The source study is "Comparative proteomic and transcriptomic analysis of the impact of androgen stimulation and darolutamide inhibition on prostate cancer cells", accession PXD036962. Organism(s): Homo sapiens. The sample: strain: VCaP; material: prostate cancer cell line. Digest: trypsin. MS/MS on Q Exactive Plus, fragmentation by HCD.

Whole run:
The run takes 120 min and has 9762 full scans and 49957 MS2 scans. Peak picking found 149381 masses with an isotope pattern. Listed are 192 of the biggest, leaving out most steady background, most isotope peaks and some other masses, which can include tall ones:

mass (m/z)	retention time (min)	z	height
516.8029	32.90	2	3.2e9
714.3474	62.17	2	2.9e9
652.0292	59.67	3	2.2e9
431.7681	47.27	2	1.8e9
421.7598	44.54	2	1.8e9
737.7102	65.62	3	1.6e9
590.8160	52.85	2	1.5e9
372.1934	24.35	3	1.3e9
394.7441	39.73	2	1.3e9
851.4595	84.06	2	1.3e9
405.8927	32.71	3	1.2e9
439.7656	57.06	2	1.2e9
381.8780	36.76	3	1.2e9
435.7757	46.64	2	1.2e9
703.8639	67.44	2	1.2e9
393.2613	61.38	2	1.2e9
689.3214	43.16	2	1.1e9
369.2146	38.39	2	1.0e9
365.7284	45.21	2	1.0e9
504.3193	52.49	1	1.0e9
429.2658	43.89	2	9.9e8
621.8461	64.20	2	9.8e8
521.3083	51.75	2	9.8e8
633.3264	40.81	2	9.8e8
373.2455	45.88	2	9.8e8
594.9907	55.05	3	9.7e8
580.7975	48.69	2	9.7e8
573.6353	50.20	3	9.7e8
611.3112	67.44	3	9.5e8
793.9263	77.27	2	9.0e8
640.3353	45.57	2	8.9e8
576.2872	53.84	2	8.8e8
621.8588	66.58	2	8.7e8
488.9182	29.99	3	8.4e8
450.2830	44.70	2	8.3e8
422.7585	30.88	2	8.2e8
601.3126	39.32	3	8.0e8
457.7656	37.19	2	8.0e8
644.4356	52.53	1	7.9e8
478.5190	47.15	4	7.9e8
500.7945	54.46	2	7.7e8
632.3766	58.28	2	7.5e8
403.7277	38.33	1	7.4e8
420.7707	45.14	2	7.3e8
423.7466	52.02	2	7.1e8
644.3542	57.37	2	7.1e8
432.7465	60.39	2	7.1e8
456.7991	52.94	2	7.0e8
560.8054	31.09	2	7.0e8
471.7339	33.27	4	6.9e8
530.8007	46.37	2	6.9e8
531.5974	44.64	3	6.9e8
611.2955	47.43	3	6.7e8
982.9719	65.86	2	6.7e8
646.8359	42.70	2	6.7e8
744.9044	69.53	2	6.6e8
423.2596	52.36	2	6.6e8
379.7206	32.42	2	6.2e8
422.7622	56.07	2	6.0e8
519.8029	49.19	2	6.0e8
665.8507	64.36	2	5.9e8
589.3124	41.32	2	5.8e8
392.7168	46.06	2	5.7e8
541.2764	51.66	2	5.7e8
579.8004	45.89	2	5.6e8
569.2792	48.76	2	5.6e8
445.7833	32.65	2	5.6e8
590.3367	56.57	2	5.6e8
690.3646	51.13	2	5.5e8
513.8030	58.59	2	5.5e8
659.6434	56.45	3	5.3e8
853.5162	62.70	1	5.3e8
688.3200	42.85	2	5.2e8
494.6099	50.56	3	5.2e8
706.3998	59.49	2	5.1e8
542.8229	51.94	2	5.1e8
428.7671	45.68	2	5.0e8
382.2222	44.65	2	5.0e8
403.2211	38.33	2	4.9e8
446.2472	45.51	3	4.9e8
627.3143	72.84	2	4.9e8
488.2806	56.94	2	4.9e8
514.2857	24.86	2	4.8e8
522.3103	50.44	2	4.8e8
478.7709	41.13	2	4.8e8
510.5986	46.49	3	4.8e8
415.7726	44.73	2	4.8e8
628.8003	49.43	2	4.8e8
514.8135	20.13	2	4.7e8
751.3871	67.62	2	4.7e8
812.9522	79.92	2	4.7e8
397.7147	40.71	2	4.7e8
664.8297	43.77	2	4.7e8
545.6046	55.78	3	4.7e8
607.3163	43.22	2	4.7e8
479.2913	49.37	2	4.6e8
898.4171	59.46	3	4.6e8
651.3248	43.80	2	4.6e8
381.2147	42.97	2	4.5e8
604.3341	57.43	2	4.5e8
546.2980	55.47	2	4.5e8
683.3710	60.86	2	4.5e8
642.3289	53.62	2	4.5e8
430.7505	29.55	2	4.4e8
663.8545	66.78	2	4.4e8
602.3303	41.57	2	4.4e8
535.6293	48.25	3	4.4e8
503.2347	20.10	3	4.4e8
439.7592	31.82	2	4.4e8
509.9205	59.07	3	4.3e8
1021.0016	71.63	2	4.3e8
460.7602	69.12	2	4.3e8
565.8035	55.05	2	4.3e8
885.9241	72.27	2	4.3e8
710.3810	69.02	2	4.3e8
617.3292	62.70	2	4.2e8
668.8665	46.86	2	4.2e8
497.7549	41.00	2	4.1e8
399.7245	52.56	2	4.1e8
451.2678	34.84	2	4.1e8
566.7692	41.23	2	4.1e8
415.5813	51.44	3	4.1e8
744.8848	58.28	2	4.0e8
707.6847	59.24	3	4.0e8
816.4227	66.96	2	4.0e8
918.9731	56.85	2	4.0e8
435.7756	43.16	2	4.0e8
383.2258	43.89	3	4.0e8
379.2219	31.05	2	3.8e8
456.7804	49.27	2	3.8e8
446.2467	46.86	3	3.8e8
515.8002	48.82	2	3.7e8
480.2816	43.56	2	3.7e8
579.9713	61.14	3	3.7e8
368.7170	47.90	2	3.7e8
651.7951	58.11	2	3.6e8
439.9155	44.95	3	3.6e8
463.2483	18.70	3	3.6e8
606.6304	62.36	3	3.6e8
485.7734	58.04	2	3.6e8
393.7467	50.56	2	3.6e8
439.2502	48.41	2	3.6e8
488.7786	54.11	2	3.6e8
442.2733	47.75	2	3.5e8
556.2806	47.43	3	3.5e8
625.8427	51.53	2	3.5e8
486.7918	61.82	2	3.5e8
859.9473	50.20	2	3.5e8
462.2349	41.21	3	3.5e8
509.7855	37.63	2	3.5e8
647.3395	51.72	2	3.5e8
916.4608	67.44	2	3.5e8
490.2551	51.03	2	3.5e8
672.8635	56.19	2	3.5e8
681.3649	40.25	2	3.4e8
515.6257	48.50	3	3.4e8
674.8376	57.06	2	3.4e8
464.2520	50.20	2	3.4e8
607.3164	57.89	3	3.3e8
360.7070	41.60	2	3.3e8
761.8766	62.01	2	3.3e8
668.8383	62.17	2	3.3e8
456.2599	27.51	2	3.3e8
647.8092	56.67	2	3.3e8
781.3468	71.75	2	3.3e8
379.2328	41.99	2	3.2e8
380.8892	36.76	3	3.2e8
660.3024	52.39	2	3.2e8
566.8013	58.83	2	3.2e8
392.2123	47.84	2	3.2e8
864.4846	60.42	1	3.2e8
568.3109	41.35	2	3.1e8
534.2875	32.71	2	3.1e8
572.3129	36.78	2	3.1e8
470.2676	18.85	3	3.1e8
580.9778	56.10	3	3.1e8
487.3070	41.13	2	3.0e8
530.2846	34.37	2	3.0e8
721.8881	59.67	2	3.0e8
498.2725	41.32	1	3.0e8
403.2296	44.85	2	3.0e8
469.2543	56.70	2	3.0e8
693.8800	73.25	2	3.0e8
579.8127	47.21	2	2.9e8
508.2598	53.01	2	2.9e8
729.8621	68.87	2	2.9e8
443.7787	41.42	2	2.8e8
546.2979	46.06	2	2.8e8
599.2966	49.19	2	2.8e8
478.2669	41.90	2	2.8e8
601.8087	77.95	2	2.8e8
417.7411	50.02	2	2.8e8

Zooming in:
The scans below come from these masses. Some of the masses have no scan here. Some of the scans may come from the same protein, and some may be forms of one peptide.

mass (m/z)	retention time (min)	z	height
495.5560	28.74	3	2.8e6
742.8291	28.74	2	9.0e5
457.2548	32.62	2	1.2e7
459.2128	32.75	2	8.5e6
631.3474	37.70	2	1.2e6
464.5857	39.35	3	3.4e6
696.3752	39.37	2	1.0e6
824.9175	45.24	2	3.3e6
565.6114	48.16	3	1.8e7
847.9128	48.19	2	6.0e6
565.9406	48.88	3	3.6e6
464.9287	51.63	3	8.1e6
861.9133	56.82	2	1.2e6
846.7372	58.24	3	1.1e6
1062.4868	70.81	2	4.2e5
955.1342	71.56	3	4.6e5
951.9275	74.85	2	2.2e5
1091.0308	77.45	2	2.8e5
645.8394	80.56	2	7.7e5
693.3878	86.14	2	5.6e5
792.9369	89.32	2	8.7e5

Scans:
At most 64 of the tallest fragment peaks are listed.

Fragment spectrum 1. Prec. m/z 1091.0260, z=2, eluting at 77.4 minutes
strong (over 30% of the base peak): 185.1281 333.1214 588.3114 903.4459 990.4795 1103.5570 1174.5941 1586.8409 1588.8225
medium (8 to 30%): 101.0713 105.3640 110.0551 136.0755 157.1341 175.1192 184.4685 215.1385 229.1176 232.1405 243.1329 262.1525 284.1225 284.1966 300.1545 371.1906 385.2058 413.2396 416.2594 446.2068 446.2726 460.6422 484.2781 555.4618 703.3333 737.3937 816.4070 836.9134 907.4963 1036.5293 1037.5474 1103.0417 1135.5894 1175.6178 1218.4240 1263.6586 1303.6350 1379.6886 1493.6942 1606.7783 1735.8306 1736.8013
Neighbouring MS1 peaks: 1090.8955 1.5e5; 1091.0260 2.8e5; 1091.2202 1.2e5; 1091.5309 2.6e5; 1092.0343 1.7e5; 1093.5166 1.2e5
First choice: M(+15.99)GQIEIDDQVEGLQYLASR (probable)
What each peak is:
imm. Q	101.0713
imm. Y	136.0755
y1	175.1192
y2	262.1525
int. EGL	300.1545
b3	333.1214
int. QIE	371.1906
b4	446.2068
y4	446.2726
int. QIEI	484.2781
y6	737.3937
y8	907.4963
y9	1036.5293
y10	1135.5894
y11	1263.6586
y13	1493.6942
y14-H2O	1588.8225
y14	1606.7783
y15	1735.8306

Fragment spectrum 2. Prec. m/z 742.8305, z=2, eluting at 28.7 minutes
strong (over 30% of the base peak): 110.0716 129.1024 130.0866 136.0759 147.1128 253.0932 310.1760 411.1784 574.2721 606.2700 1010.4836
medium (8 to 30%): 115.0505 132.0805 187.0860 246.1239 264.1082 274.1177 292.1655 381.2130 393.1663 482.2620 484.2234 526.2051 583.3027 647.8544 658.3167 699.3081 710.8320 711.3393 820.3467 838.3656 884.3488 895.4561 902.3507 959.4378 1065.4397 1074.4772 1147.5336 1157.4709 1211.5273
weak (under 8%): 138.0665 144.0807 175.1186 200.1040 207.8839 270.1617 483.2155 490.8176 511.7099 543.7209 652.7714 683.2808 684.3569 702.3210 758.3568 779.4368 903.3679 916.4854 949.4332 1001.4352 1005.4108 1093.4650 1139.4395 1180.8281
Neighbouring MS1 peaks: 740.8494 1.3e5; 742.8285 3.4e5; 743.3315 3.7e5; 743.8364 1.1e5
First choice: SWHDM(+15.99)QTTTAYK (secure)
What each peak is:
imm. H	110.0716
y1-H2O	129.1024
y1-NH3	130.0866
imm. Y	136.0759
y1	147.1128
a2	246.1239
int. HD	253.0932
b2	274.1177
y2-H2O	292.1655
y2	310.1760
y3	381.2130
b3-H2O	393.1663
b3	411.1784
y4	482.2620
b4	526.2051
b9-H2O++	543.7209
y10-CH4SO++	574.2721
y5	583.3027
y10++	606.2700
y6	684.3569
y11++	699.3081
p-CH4SO++	710.8320
p-CH4SO++ iso1	711.3393
b7-H2O	884.3488
y8-CH4SO	895.4561
b7	902.3507
y8	959.4378
y9-CH4SO	1010.4836
y9	1074.4772
y10-CH4SO	1147.5336
b10-H2O	1157.4709
y10	1211.5273

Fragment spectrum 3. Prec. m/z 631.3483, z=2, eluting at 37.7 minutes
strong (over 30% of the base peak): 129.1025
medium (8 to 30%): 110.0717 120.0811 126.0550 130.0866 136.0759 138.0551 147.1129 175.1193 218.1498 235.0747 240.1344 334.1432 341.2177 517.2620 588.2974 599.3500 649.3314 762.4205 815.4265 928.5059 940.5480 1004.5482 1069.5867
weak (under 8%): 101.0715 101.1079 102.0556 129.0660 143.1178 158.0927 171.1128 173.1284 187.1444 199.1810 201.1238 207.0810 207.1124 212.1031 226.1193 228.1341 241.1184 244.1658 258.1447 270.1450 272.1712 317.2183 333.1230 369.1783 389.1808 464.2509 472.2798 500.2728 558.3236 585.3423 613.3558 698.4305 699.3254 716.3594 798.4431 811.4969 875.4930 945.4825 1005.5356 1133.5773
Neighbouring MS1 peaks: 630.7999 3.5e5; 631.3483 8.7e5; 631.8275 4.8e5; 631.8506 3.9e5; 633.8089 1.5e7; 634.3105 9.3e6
First choice: KEELLNAM(+15.99)VAK (secure)
What each peak is:
a1	101.1079
imm. E	102.0556
y1-H2O	129.1025
y1-NH3	130.0866
y1	147.1129
y2-NH3	201.1238
y2	218.1498
b2-H2O	240.1344
b2-NH3	241.1184
b2	258.1447
y3	317.2183
int. NAM(+15.99)	333.1230
int. LLN	341.2177
b3-H2O	369.1783
y4	464.2509
a4	472.2798
b4	500.2728
p-CH4SO++	599.3500
b5	613.3558
y6	649.3314
y7	762.4205
b7	798.4431
y8	875.4930
y9-CH4SO	940.5480
b8	945.4825
y9	1004.5482
y10-CH4SO	1069.5867
y10	1133.5773

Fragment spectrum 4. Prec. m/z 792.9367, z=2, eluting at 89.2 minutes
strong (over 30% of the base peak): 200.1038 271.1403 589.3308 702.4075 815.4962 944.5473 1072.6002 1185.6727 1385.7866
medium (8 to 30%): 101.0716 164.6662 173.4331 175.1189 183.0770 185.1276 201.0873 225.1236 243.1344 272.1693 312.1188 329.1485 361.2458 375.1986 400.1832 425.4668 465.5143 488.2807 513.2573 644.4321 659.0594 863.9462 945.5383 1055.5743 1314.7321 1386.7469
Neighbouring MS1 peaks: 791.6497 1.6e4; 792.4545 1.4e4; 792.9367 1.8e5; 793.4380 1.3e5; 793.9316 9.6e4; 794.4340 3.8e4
First choice: AQAELQELLTIAER (secure)
What each peak is:
imm. Q	101.0716
y1	175.1189
b2-NH3	183.0770
int. IA	185.1276
b2	200.1038
int. AE	201.0873
int. EL-H2O	225.1236
int. EL	243.1344
b3	271.1403
int. QAE	329.1485
y3	375.1986
b4	400.1832
y4	488.2807
b5	513.2573
y5	589.3308
y6	702.4075
y7	815.4962
y8	944.5473
y9-NH3	1055.5743
y9	1072.6002
y10	1185.6727
y11	1314.7321
y12	1385.7866

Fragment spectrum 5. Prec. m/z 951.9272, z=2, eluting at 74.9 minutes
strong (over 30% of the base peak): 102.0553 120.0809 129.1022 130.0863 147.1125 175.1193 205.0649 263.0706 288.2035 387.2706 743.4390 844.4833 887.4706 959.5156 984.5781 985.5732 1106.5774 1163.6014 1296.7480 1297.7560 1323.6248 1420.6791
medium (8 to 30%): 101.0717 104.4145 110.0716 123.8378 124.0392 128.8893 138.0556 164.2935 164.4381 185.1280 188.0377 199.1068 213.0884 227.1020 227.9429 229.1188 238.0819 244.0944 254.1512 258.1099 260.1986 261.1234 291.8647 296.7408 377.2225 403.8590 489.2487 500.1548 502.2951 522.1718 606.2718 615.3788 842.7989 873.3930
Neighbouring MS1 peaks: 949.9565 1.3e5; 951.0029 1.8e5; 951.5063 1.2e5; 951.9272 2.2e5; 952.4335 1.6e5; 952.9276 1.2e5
First choice: GM(+15.99)LDM(+15.99)C(+57.02)GFDTGALDVIR (secure)
What each peak is:
imm. F	120.0809
y1	175.1193
b2	205.0649
b3-CH4SO	254.1512
y2	288.2035
y3	387.2706
y4	502.2951
y5	615.3788
y7	743.4390
y8	844.4833
y9	959.5156
y10	1106.5774
y11	1163.6014
y12	1323.6248

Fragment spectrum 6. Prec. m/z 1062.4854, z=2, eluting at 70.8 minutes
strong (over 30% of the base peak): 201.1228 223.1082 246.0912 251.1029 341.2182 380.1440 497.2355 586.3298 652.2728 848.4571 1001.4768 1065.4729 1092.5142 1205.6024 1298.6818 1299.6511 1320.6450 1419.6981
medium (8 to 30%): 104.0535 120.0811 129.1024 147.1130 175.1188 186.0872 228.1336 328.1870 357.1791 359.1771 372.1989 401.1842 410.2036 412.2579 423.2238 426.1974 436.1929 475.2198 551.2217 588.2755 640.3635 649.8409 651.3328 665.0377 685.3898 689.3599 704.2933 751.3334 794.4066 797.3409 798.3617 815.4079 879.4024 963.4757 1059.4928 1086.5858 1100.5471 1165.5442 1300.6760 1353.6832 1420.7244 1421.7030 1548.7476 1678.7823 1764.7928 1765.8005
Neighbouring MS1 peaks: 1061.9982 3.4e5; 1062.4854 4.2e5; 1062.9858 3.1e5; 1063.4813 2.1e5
First choice: (-17.03)-QIANSQDGYVWQVTDM(+15.99)NR (probable)
What each peak is:
imm. M	104.0535
y1	175.1188
y3-CH4SO	372.1989
b4	410.2036
y3	436.1929
b5	497.2355
y4	551.2217
y5-CH4SO	588.2755
y5	652.2728
y6	751.3334
b8	797.3409
y7	879.4024
y8-CH4SO	1001.4768
b10	1059.4928
y8	1065.4729
y9-CH4SO	1100.5471
y15-CH4SO	1764.7928
y15-CH4SO iso1	1765.8005

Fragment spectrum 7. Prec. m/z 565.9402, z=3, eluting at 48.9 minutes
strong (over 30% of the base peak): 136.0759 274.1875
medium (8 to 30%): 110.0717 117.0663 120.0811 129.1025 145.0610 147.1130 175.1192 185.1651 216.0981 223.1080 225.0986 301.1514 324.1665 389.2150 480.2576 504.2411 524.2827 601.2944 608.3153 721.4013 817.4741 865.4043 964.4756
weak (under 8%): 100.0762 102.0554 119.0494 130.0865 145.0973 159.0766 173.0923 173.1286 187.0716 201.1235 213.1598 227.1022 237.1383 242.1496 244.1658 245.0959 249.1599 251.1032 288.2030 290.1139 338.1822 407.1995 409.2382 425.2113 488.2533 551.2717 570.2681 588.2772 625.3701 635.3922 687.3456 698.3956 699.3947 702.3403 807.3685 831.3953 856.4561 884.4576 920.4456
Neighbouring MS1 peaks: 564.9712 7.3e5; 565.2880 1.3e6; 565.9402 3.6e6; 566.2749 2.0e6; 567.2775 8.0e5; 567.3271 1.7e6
First choice: GSYSLSHVYTPN(+0.98)DVR (secure)
What each peak is:
imm. H	110.0717
a2	117.0663
imm. Y	136.0759
b2	145.0610
int. SL-CO	173.1286
y1	175.1192
int. SL	201.1235
int. SY-CO	223.1080
int. SH	225.0986
int. SY	251.1032
y2	274.1875
b3-H2O	290.1139
y5++	301.1514
int. SHV	324.1665
int. LSH	338.1822
y3	389.2150
b8-H2O++	407.1995
int. SLSH	425.2113
y4	504.2411
y9++	551.2717
y5	601.2944
y6	702.3403
b8	831.3953
y7	865.4043
y8	964.4756

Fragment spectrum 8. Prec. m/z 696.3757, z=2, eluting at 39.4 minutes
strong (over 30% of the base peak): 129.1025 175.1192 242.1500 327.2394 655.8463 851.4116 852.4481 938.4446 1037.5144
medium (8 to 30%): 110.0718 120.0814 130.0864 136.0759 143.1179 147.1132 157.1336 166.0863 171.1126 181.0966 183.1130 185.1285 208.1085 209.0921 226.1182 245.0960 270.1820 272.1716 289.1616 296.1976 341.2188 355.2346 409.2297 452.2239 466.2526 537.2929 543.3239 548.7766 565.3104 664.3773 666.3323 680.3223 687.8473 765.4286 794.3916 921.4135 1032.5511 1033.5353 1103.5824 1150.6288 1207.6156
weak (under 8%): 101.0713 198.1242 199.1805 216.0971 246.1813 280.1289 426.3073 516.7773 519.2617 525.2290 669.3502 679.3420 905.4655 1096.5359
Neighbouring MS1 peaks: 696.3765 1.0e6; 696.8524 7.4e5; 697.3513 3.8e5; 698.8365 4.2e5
First choice: ALGLVSGQEAGPHR (secure)
What each peak is:
imm. Q	101.0713
imm. H	110.0718
int. LG-CO	143.1179
a2	157.1336
int. LG	171.1126
y1	175.1192
b2	185.1285
int. AGP	226.1182
b3	242.1500
int. GLV	270.1820
a4	327.2394
b4	355.2346
y3	409.2297
y4	466.2526
y10++	519.2617
y5	537.2929
y6	666.3323
y7	794.3916
y8	851.4116
y9-NH3	921.4135
y9	938.4446
y10	1037.5144
y12	1207.6156

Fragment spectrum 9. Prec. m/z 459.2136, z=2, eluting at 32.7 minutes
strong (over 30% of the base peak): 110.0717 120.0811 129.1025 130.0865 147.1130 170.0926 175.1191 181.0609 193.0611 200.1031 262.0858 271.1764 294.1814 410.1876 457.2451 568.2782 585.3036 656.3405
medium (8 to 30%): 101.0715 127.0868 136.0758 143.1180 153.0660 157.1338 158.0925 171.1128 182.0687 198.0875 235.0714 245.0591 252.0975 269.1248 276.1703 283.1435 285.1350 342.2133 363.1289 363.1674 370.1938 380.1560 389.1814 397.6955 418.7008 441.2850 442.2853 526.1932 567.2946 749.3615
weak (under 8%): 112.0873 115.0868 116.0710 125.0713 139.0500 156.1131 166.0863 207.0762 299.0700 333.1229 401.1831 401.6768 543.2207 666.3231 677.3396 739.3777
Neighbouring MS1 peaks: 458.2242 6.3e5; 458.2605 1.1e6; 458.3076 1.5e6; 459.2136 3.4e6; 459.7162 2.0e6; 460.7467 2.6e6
First choice: NM(+15.99)AQYFK (secure)
What each peak is:
imm. Q	101.0715
imm. F	120.0811
y1-H2O	129.1025
y1-NH3	130.0865
imm. Y	136.0758
y1	147.1130
b2-CH4SO	198.0875
b2-NH3	245.0591
b2	262.0858
b3-CH4SO	269.1248
y2-H2O	276.1703
y2	294.1814
b3	333.1229
int. AQY	363.1674
y3	457.2451
y4-H2O	567.2946
y4-NH3	568.2782
y4	585.3036
y5	656.3405
y6-CH4SO	739.3777

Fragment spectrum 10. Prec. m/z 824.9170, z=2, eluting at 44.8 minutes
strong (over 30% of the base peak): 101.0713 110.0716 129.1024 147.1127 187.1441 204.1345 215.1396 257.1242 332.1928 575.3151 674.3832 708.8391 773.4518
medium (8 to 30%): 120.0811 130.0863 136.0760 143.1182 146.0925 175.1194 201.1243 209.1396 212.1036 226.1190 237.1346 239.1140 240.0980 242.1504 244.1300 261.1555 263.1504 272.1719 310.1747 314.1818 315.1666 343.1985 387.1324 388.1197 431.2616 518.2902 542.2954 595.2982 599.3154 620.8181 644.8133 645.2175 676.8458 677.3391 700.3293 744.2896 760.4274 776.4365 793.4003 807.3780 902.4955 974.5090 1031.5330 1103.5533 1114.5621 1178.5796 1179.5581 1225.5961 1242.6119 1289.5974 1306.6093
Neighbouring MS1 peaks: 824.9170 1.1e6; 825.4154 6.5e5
First choice: TLQQM(+15.99)EEVVGSVQGK (secure)
What each peak is:
imm. Q	101.0713
y1-H2O	129.1024
y1-NH3	130.0863
y1	147.1127
a2	187.1441
y2	204.1345
b2	215.1396
int. VGS-H2O	226.1190
int. LQ	242.1504
int. VGS	244.1300
int. QQ	257.1242
y3-H2O	314.1818
y3-NH3	315.1666
y3	332.1928
b3	343.1985
y4	431.2616
y5	518.2902
y6	575.3151
y12-H2O++	644.8133
y7	674.3832
y13-H2O++	708.8391
y8	773.4518
y9	902.4955
y10	1031.5330
y11	1178.5796
y12-NH3	1289.5974

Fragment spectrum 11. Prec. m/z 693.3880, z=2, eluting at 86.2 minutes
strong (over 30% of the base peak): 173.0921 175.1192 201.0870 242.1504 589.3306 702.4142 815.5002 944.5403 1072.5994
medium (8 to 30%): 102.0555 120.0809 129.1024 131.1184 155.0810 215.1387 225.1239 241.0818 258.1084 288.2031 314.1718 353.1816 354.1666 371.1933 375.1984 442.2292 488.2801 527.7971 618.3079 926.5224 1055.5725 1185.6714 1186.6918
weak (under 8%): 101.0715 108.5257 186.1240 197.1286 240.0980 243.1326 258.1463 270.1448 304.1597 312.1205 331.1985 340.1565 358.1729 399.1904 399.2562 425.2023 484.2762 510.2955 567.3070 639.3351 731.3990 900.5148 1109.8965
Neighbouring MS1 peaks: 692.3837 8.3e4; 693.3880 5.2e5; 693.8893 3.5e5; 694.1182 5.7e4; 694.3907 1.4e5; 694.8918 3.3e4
Relative to scan 4, the neutral mass is about 199.10 Da lighter. Shared peaks include that scan's y1, y3, y4, y5, y6, y7, y8 and y9. Moved by the same mass: scan 4's b4 to 201.0870 (b2 here).
First choice: AELQELLTIAER (secure)
What each peak is:
imm. Q	101.0715
imm. E	102.0555
a2	173.0921
y1	175.1192
int. LT-H2O	197.1286
b2	201.0870
int. LT	215.1387
int. EL-H2O	225.1239
int. QE-H2O	240.0980
int. LQ	242.1504
int. EL	243.1326
int. QE	258.1084
y2	304.1597
b3	314.1718
int. ELQ-H2O	353.1816
y3-NH3	358.1729
int. ELQ	371.1933
y3	375.1984
b4-NH3	425.2023
b4	442.2292
int. LQEL	484.2762
y4	488.2801
y9-H2O++	527.7971
y5	589.3306
y6	702.4142
y7	815.5002
y8-H2O	926.5224
y8	944.5403
y9-NH3	1055.5725
y9	1072.5994

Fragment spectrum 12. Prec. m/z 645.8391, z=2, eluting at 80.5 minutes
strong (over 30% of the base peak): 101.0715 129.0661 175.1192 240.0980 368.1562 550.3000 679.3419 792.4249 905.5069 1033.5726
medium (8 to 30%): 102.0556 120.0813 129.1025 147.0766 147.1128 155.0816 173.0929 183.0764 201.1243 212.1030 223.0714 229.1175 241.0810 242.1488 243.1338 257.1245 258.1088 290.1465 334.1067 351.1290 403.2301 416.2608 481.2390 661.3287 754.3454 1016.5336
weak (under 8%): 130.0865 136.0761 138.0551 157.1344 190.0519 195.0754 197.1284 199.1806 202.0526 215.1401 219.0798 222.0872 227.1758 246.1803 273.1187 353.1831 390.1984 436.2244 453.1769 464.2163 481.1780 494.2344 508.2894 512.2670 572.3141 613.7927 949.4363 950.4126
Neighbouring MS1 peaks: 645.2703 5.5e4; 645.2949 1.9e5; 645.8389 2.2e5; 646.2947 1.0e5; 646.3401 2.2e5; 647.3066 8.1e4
First choice: EQQLLEFLDR (secure)
What each peak is:
imm. Q	101.0715
a1	102.0556
imm. F	120.0813
y1	175.1192
int. LL-CO	199.1806
int. LD-CO	201.1243
int. LE-CO	215.1401
int. LL	227.1758
int. LD	229.1175
b2-H2O	240.0980
b2-NH3	241.0810
int. QL	242.1488
int. LE	243.1338
int. QQ	257.1245
b2	258.1088
y2-NH3	273.1187
y2	290.1465
b3-H2O	368.1562
y3	403.2301
b4-H2O	481.2390
y4	550.3000
y9-H2O++	572.3141
y5-H2O	661.3287
y5	679.3419
y6	792.4249
y7	905.5069
y8-NH3	1016.5336
y8	1033.5726

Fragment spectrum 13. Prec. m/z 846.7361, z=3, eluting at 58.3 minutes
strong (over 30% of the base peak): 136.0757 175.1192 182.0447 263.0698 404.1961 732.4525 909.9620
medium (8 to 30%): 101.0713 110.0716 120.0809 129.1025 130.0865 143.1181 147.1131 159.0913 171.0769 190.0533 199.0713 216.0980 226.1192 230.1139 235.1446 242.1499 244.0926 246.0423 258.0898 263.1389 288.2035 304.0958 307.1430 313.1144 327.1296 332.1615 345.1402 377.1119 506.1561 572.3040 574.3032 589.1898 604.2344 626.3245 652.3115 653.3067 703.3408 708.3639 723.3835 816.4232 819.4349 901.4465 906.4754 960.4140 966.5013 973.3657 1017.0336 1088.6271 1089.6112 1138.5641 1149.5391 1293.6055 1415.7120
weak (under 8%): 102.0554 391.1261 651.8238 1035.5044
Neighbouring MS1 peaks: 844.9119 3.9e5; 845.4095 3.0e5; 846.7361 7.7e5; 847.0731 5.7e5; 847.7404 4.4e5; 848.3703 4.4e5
First choice: DM(+15.99)NETLPGERPDTIHLEGLPC(+57.02)K (secure)
What each peak is:
imm. E	102.0554
imm. H	110.0716
y1-H2O	129.1025
y1-NH3	130.0865
y1	147.1131
b2-CH4SO	199.0713
b2	263.0698
y2	307.1430
b3-CH4SO	313.1144
int. NET-H2O	327.1296
int. NET	345.1402
b3	377.1119
int. M(+15.99)NE	391.1261
y3	404.1961
b4	506.1561
y5	574.3032
b5-H2O	589.1898
y6	703.3408
y7	816.4232
y16-NH3++	901.4465
y16++	909.9620
y17++	966.5013
y18++	1017.0336
y20++	1138.5641

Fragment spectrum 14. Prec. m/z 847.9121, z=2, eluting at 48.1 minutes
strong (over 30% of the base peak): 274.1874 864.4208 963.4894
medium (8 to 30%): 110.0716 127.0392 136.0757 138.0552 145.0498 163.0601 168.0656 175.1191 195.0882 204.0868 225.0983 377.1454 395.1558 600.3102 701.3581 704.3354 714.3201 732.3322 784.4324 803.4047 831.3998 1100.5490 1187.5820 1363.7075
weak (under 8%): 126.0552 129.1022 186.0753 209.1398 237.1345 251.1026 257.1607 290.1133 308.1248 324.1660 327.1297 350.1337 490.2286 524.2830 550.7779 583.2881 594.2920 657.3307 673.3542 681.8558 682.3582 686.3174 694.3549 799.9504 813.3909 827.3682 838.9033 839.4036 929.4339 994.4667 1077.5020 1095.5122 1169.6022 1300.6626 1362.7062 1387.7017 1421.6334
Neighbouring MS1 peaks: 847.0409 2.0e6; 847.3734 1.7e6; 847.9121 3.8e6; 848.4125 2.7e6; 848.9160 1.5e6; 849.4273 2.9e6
Compared with scan 7, the neutral mass is about 0.99 Da lighter. The peaks in common include scan 7's b8, y1 and y2. Moved by the same mass, divided by the ion's charge: scan 7's y5 to 600.3102, y6 to 701.3581, y7 to 864.4208, y8 to 963.4894, y9++ to 550.7779.
First choice: GSYSLSHVYTPNDVR (secure)
What each peak is:
imm. H	110.0716
imm. Y	136.0757
y1	175.1191
int. HV-CO	209.1398
int. SH	225.0983
int. HV	237.1345
int. SY	251.1026
y2-NH3	257.1607
y2	274.1874
b3-H2O	290.1133
b3	308.1248
int. SHV	324.1660
int. PND	327.1297
b4-H2O	377.1454
b4	395.1558
b5-H2O	490.2286
y9++	550.7779
y5-NH3	583.2881
y10++	594.2920
y5	600.3102
y12++	694.3549
y6	701.3581
a7	704.3354
b7-H2O	714.3201
b7	732.3322
a8	803.4047
b8-H2O	813.3909
b8	831.3998
p-H2O++	838.9033
p-NH3++	839.4036
y7	864.4208
y8	963.4894
b9	994.4667
b10-H2O	1077.5020
b10	1095.5122
y9	1100.5490
y10	1187.5820
y11	1300.6626
y12	1387.7017
b13	1421.6334

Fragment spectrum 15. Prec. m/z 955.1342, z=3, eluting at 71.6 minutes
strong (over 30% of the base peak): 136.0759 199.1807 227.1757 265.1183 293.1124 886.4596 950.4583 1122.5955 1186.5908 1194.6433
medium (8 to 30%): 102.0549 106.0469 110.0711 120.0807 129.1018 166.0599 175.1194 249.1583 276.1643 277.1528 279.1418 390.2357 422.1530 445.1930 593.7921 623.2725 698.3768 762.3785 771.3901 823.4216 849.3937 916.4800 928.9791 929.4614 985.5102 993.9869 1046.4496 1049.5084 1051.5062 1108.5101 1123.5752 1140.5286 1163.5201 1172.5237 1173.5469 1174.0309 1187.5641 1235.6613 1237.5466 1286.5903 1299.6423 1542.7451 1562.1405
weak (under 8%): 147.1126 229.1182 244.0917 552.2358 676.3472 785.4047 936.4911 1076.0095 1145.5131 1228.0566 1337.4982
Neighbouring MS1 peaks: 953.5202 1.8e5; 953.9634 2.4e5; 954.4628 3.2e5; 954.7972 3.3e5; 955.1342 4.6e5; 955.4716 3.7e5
First choice: ILYEENDESEVEIIHVTSPM(+15.99)LETR with an M+1 precursor (favoured); alternatively ILYEEN(+0.98)DESEVEIIHVTSPM(+15.99)LETR (outside chance)
Either deamidation, or the instrument picked a heavier isotope.
What each peak is (best match):
imm. E	102.0549
imm. H	110.0711
imm. Y	136.0759
y1	175.1194
a2	199.1807
b2	227.1757
int. EV	229.1182
int. EN	244.0917
int. LY-CO	249.1583
int. YE-CO	265.1183
y2	276.1643
int. LY	277.1528
int. YE	293.1124
b3	390.2357
int. YEE	422.1530
int. ESEV	445.1930
y10++	593.7921
y12-NH3++	698.3768
b6	762.3785
y13++	771.3901
y8-CH4SO	886.4596
y16++	928.9791
y8	950.4583
y10-CH4SO	1122.5955
y10	1186.5908
y21-H2O++	1228.0566

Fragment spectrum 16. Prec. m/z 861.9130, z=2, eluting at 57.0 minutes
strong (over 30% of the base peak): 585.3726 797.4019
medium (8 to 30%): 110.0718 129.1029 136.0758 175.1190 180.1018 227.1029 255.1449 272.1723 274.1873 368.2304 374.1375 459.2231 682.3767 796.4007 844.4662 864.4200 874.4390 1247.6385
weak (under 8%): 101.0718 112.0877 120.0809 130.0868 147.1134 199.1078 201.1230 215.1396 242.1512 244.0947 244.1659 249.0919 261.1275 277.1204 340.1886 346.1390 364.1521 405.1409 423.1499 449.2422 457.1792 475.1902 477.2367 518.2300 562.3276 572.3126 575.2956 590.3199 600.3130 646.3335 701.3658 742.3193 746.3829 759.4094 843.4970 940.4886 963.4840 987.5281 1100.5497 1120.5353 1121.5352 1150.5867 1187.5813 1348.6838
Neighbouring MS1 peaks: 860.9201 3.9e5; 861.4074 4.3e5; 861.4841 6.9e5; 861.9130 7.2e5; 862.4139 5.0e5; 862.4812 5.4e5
Relative to scan 14, the neutral mass is about 28.00 Da heavier. Recurring here: scan 14's y1, y2, y5, y6, y7, y8, y9 and y10. Shifted by that mass: that scan's b4 to 423.1499.
First choice: (+27.99)-GSYSLSHVYTPNDVR (favoured); alternatively GSYS(+27.99)LSHVYTPNDVR (outside chance)
The doubt is over which residue is modified.
What each peak is (best match):
imm. H	110.0718
imm. R-NH3	112.0877
imm. Y	136.0758
y1	175.1190
y2	274.1873
b4-H2O	405.1409
b4	423.1499
b5-H2O	518.2300
y5	600.3130
y6	701.3658
b7-H2O	742.3193
y7	864.4200
y8	963.4840
y9	1100.5497
y10	1187.5813

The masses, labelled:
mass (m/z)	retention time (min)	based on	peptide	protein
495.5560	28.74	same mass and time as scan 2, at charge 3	SWHDM(+15.99)QTTTAYK	TPD52L1
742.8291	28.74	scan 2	SWHDM(+15.99)QTTTAYK	TPD52L1
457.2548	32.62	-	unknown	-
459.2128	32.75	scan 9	NM(+15.99)AQYFK	PLCG1
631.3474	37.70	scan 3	KEELLNAM(+15.99)VAK	CORO7 (or a close relative)
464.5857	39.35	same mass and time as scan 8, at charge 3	ALGLVSGQEAGPHR	KDM5C
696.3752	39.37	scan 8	ALGLVSGQEAGPHR	KDM5C
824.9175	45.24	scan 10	TLQQM(+15.99)EEVVGSVQGK	TTC5
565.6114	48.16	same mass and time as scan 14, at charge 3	GSYSLSHVYTPNDVR	HEXB
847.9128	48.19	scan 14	GSYSLSHVYTPNDVR	HEXB
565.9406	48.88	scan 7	GSYSLSHVYTPN(+0.98)DVR	HEXB
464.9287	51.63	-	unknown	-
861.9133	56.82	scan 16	(+27.99)-GSYSLSHVYTPNDVR (site uncertain)	HEXB
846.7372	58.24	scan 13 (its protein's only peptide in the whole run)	DM(+15.99)NETLPGERPDTIHLEGLPC(+57.02)K	AKAP17A (rests on one peptide)
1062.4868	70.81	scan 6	(-17.03)-QIANSQDGYVWQVTDM(+15.99)NR	RO60
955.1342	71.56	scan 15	ILYEENDESEVEIIHVTSPM(+15.99)LETR with an M+1 precursor (uncertain)	DPP8
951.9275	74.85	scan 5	GM(+15.99)LDM(+15.99)C(+57.02)GFDTGALDVIR	RO60
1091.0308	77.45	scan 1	M(+15.99)GQIEIDDQVEGLQYLASR	DPP8
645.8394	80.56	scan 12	EQQLLEFLDR	TTC5
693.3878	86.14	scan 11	AELQELLTIAER	KDM5C (or a close relative)
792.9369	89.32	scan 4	AQAELQELLTIAER	KDM5C

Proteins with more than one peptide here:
- Scans 1 and 15: 2 peptides of Dipeptidyl peptidase 8 (DPP8, Q6V1X1). These scans cover residues 301-324 and 722-740 of its 898 residues.
- Scans 4, 8 and 11: 3 peptides of Lysine-specific demethylase 5C (KDM5C, P41229). These scans cover residues 829-842 and 969-982 of its 1560 residues. 1 of the peptides could also come from a close relative.
- Scans 5 and 6: 2 peptides of RNA-binding protein RO60 (RO60, P10155). These scans cover residues 15-32 and 515-531 of its 538 residues.
- Scans 10 and 12: 2 peptides of Tetratricopeptide repeat protein 5 (TTC5, Q8N0Z6). These scans cover residues 53-67 and 264-273 of its 440 residues.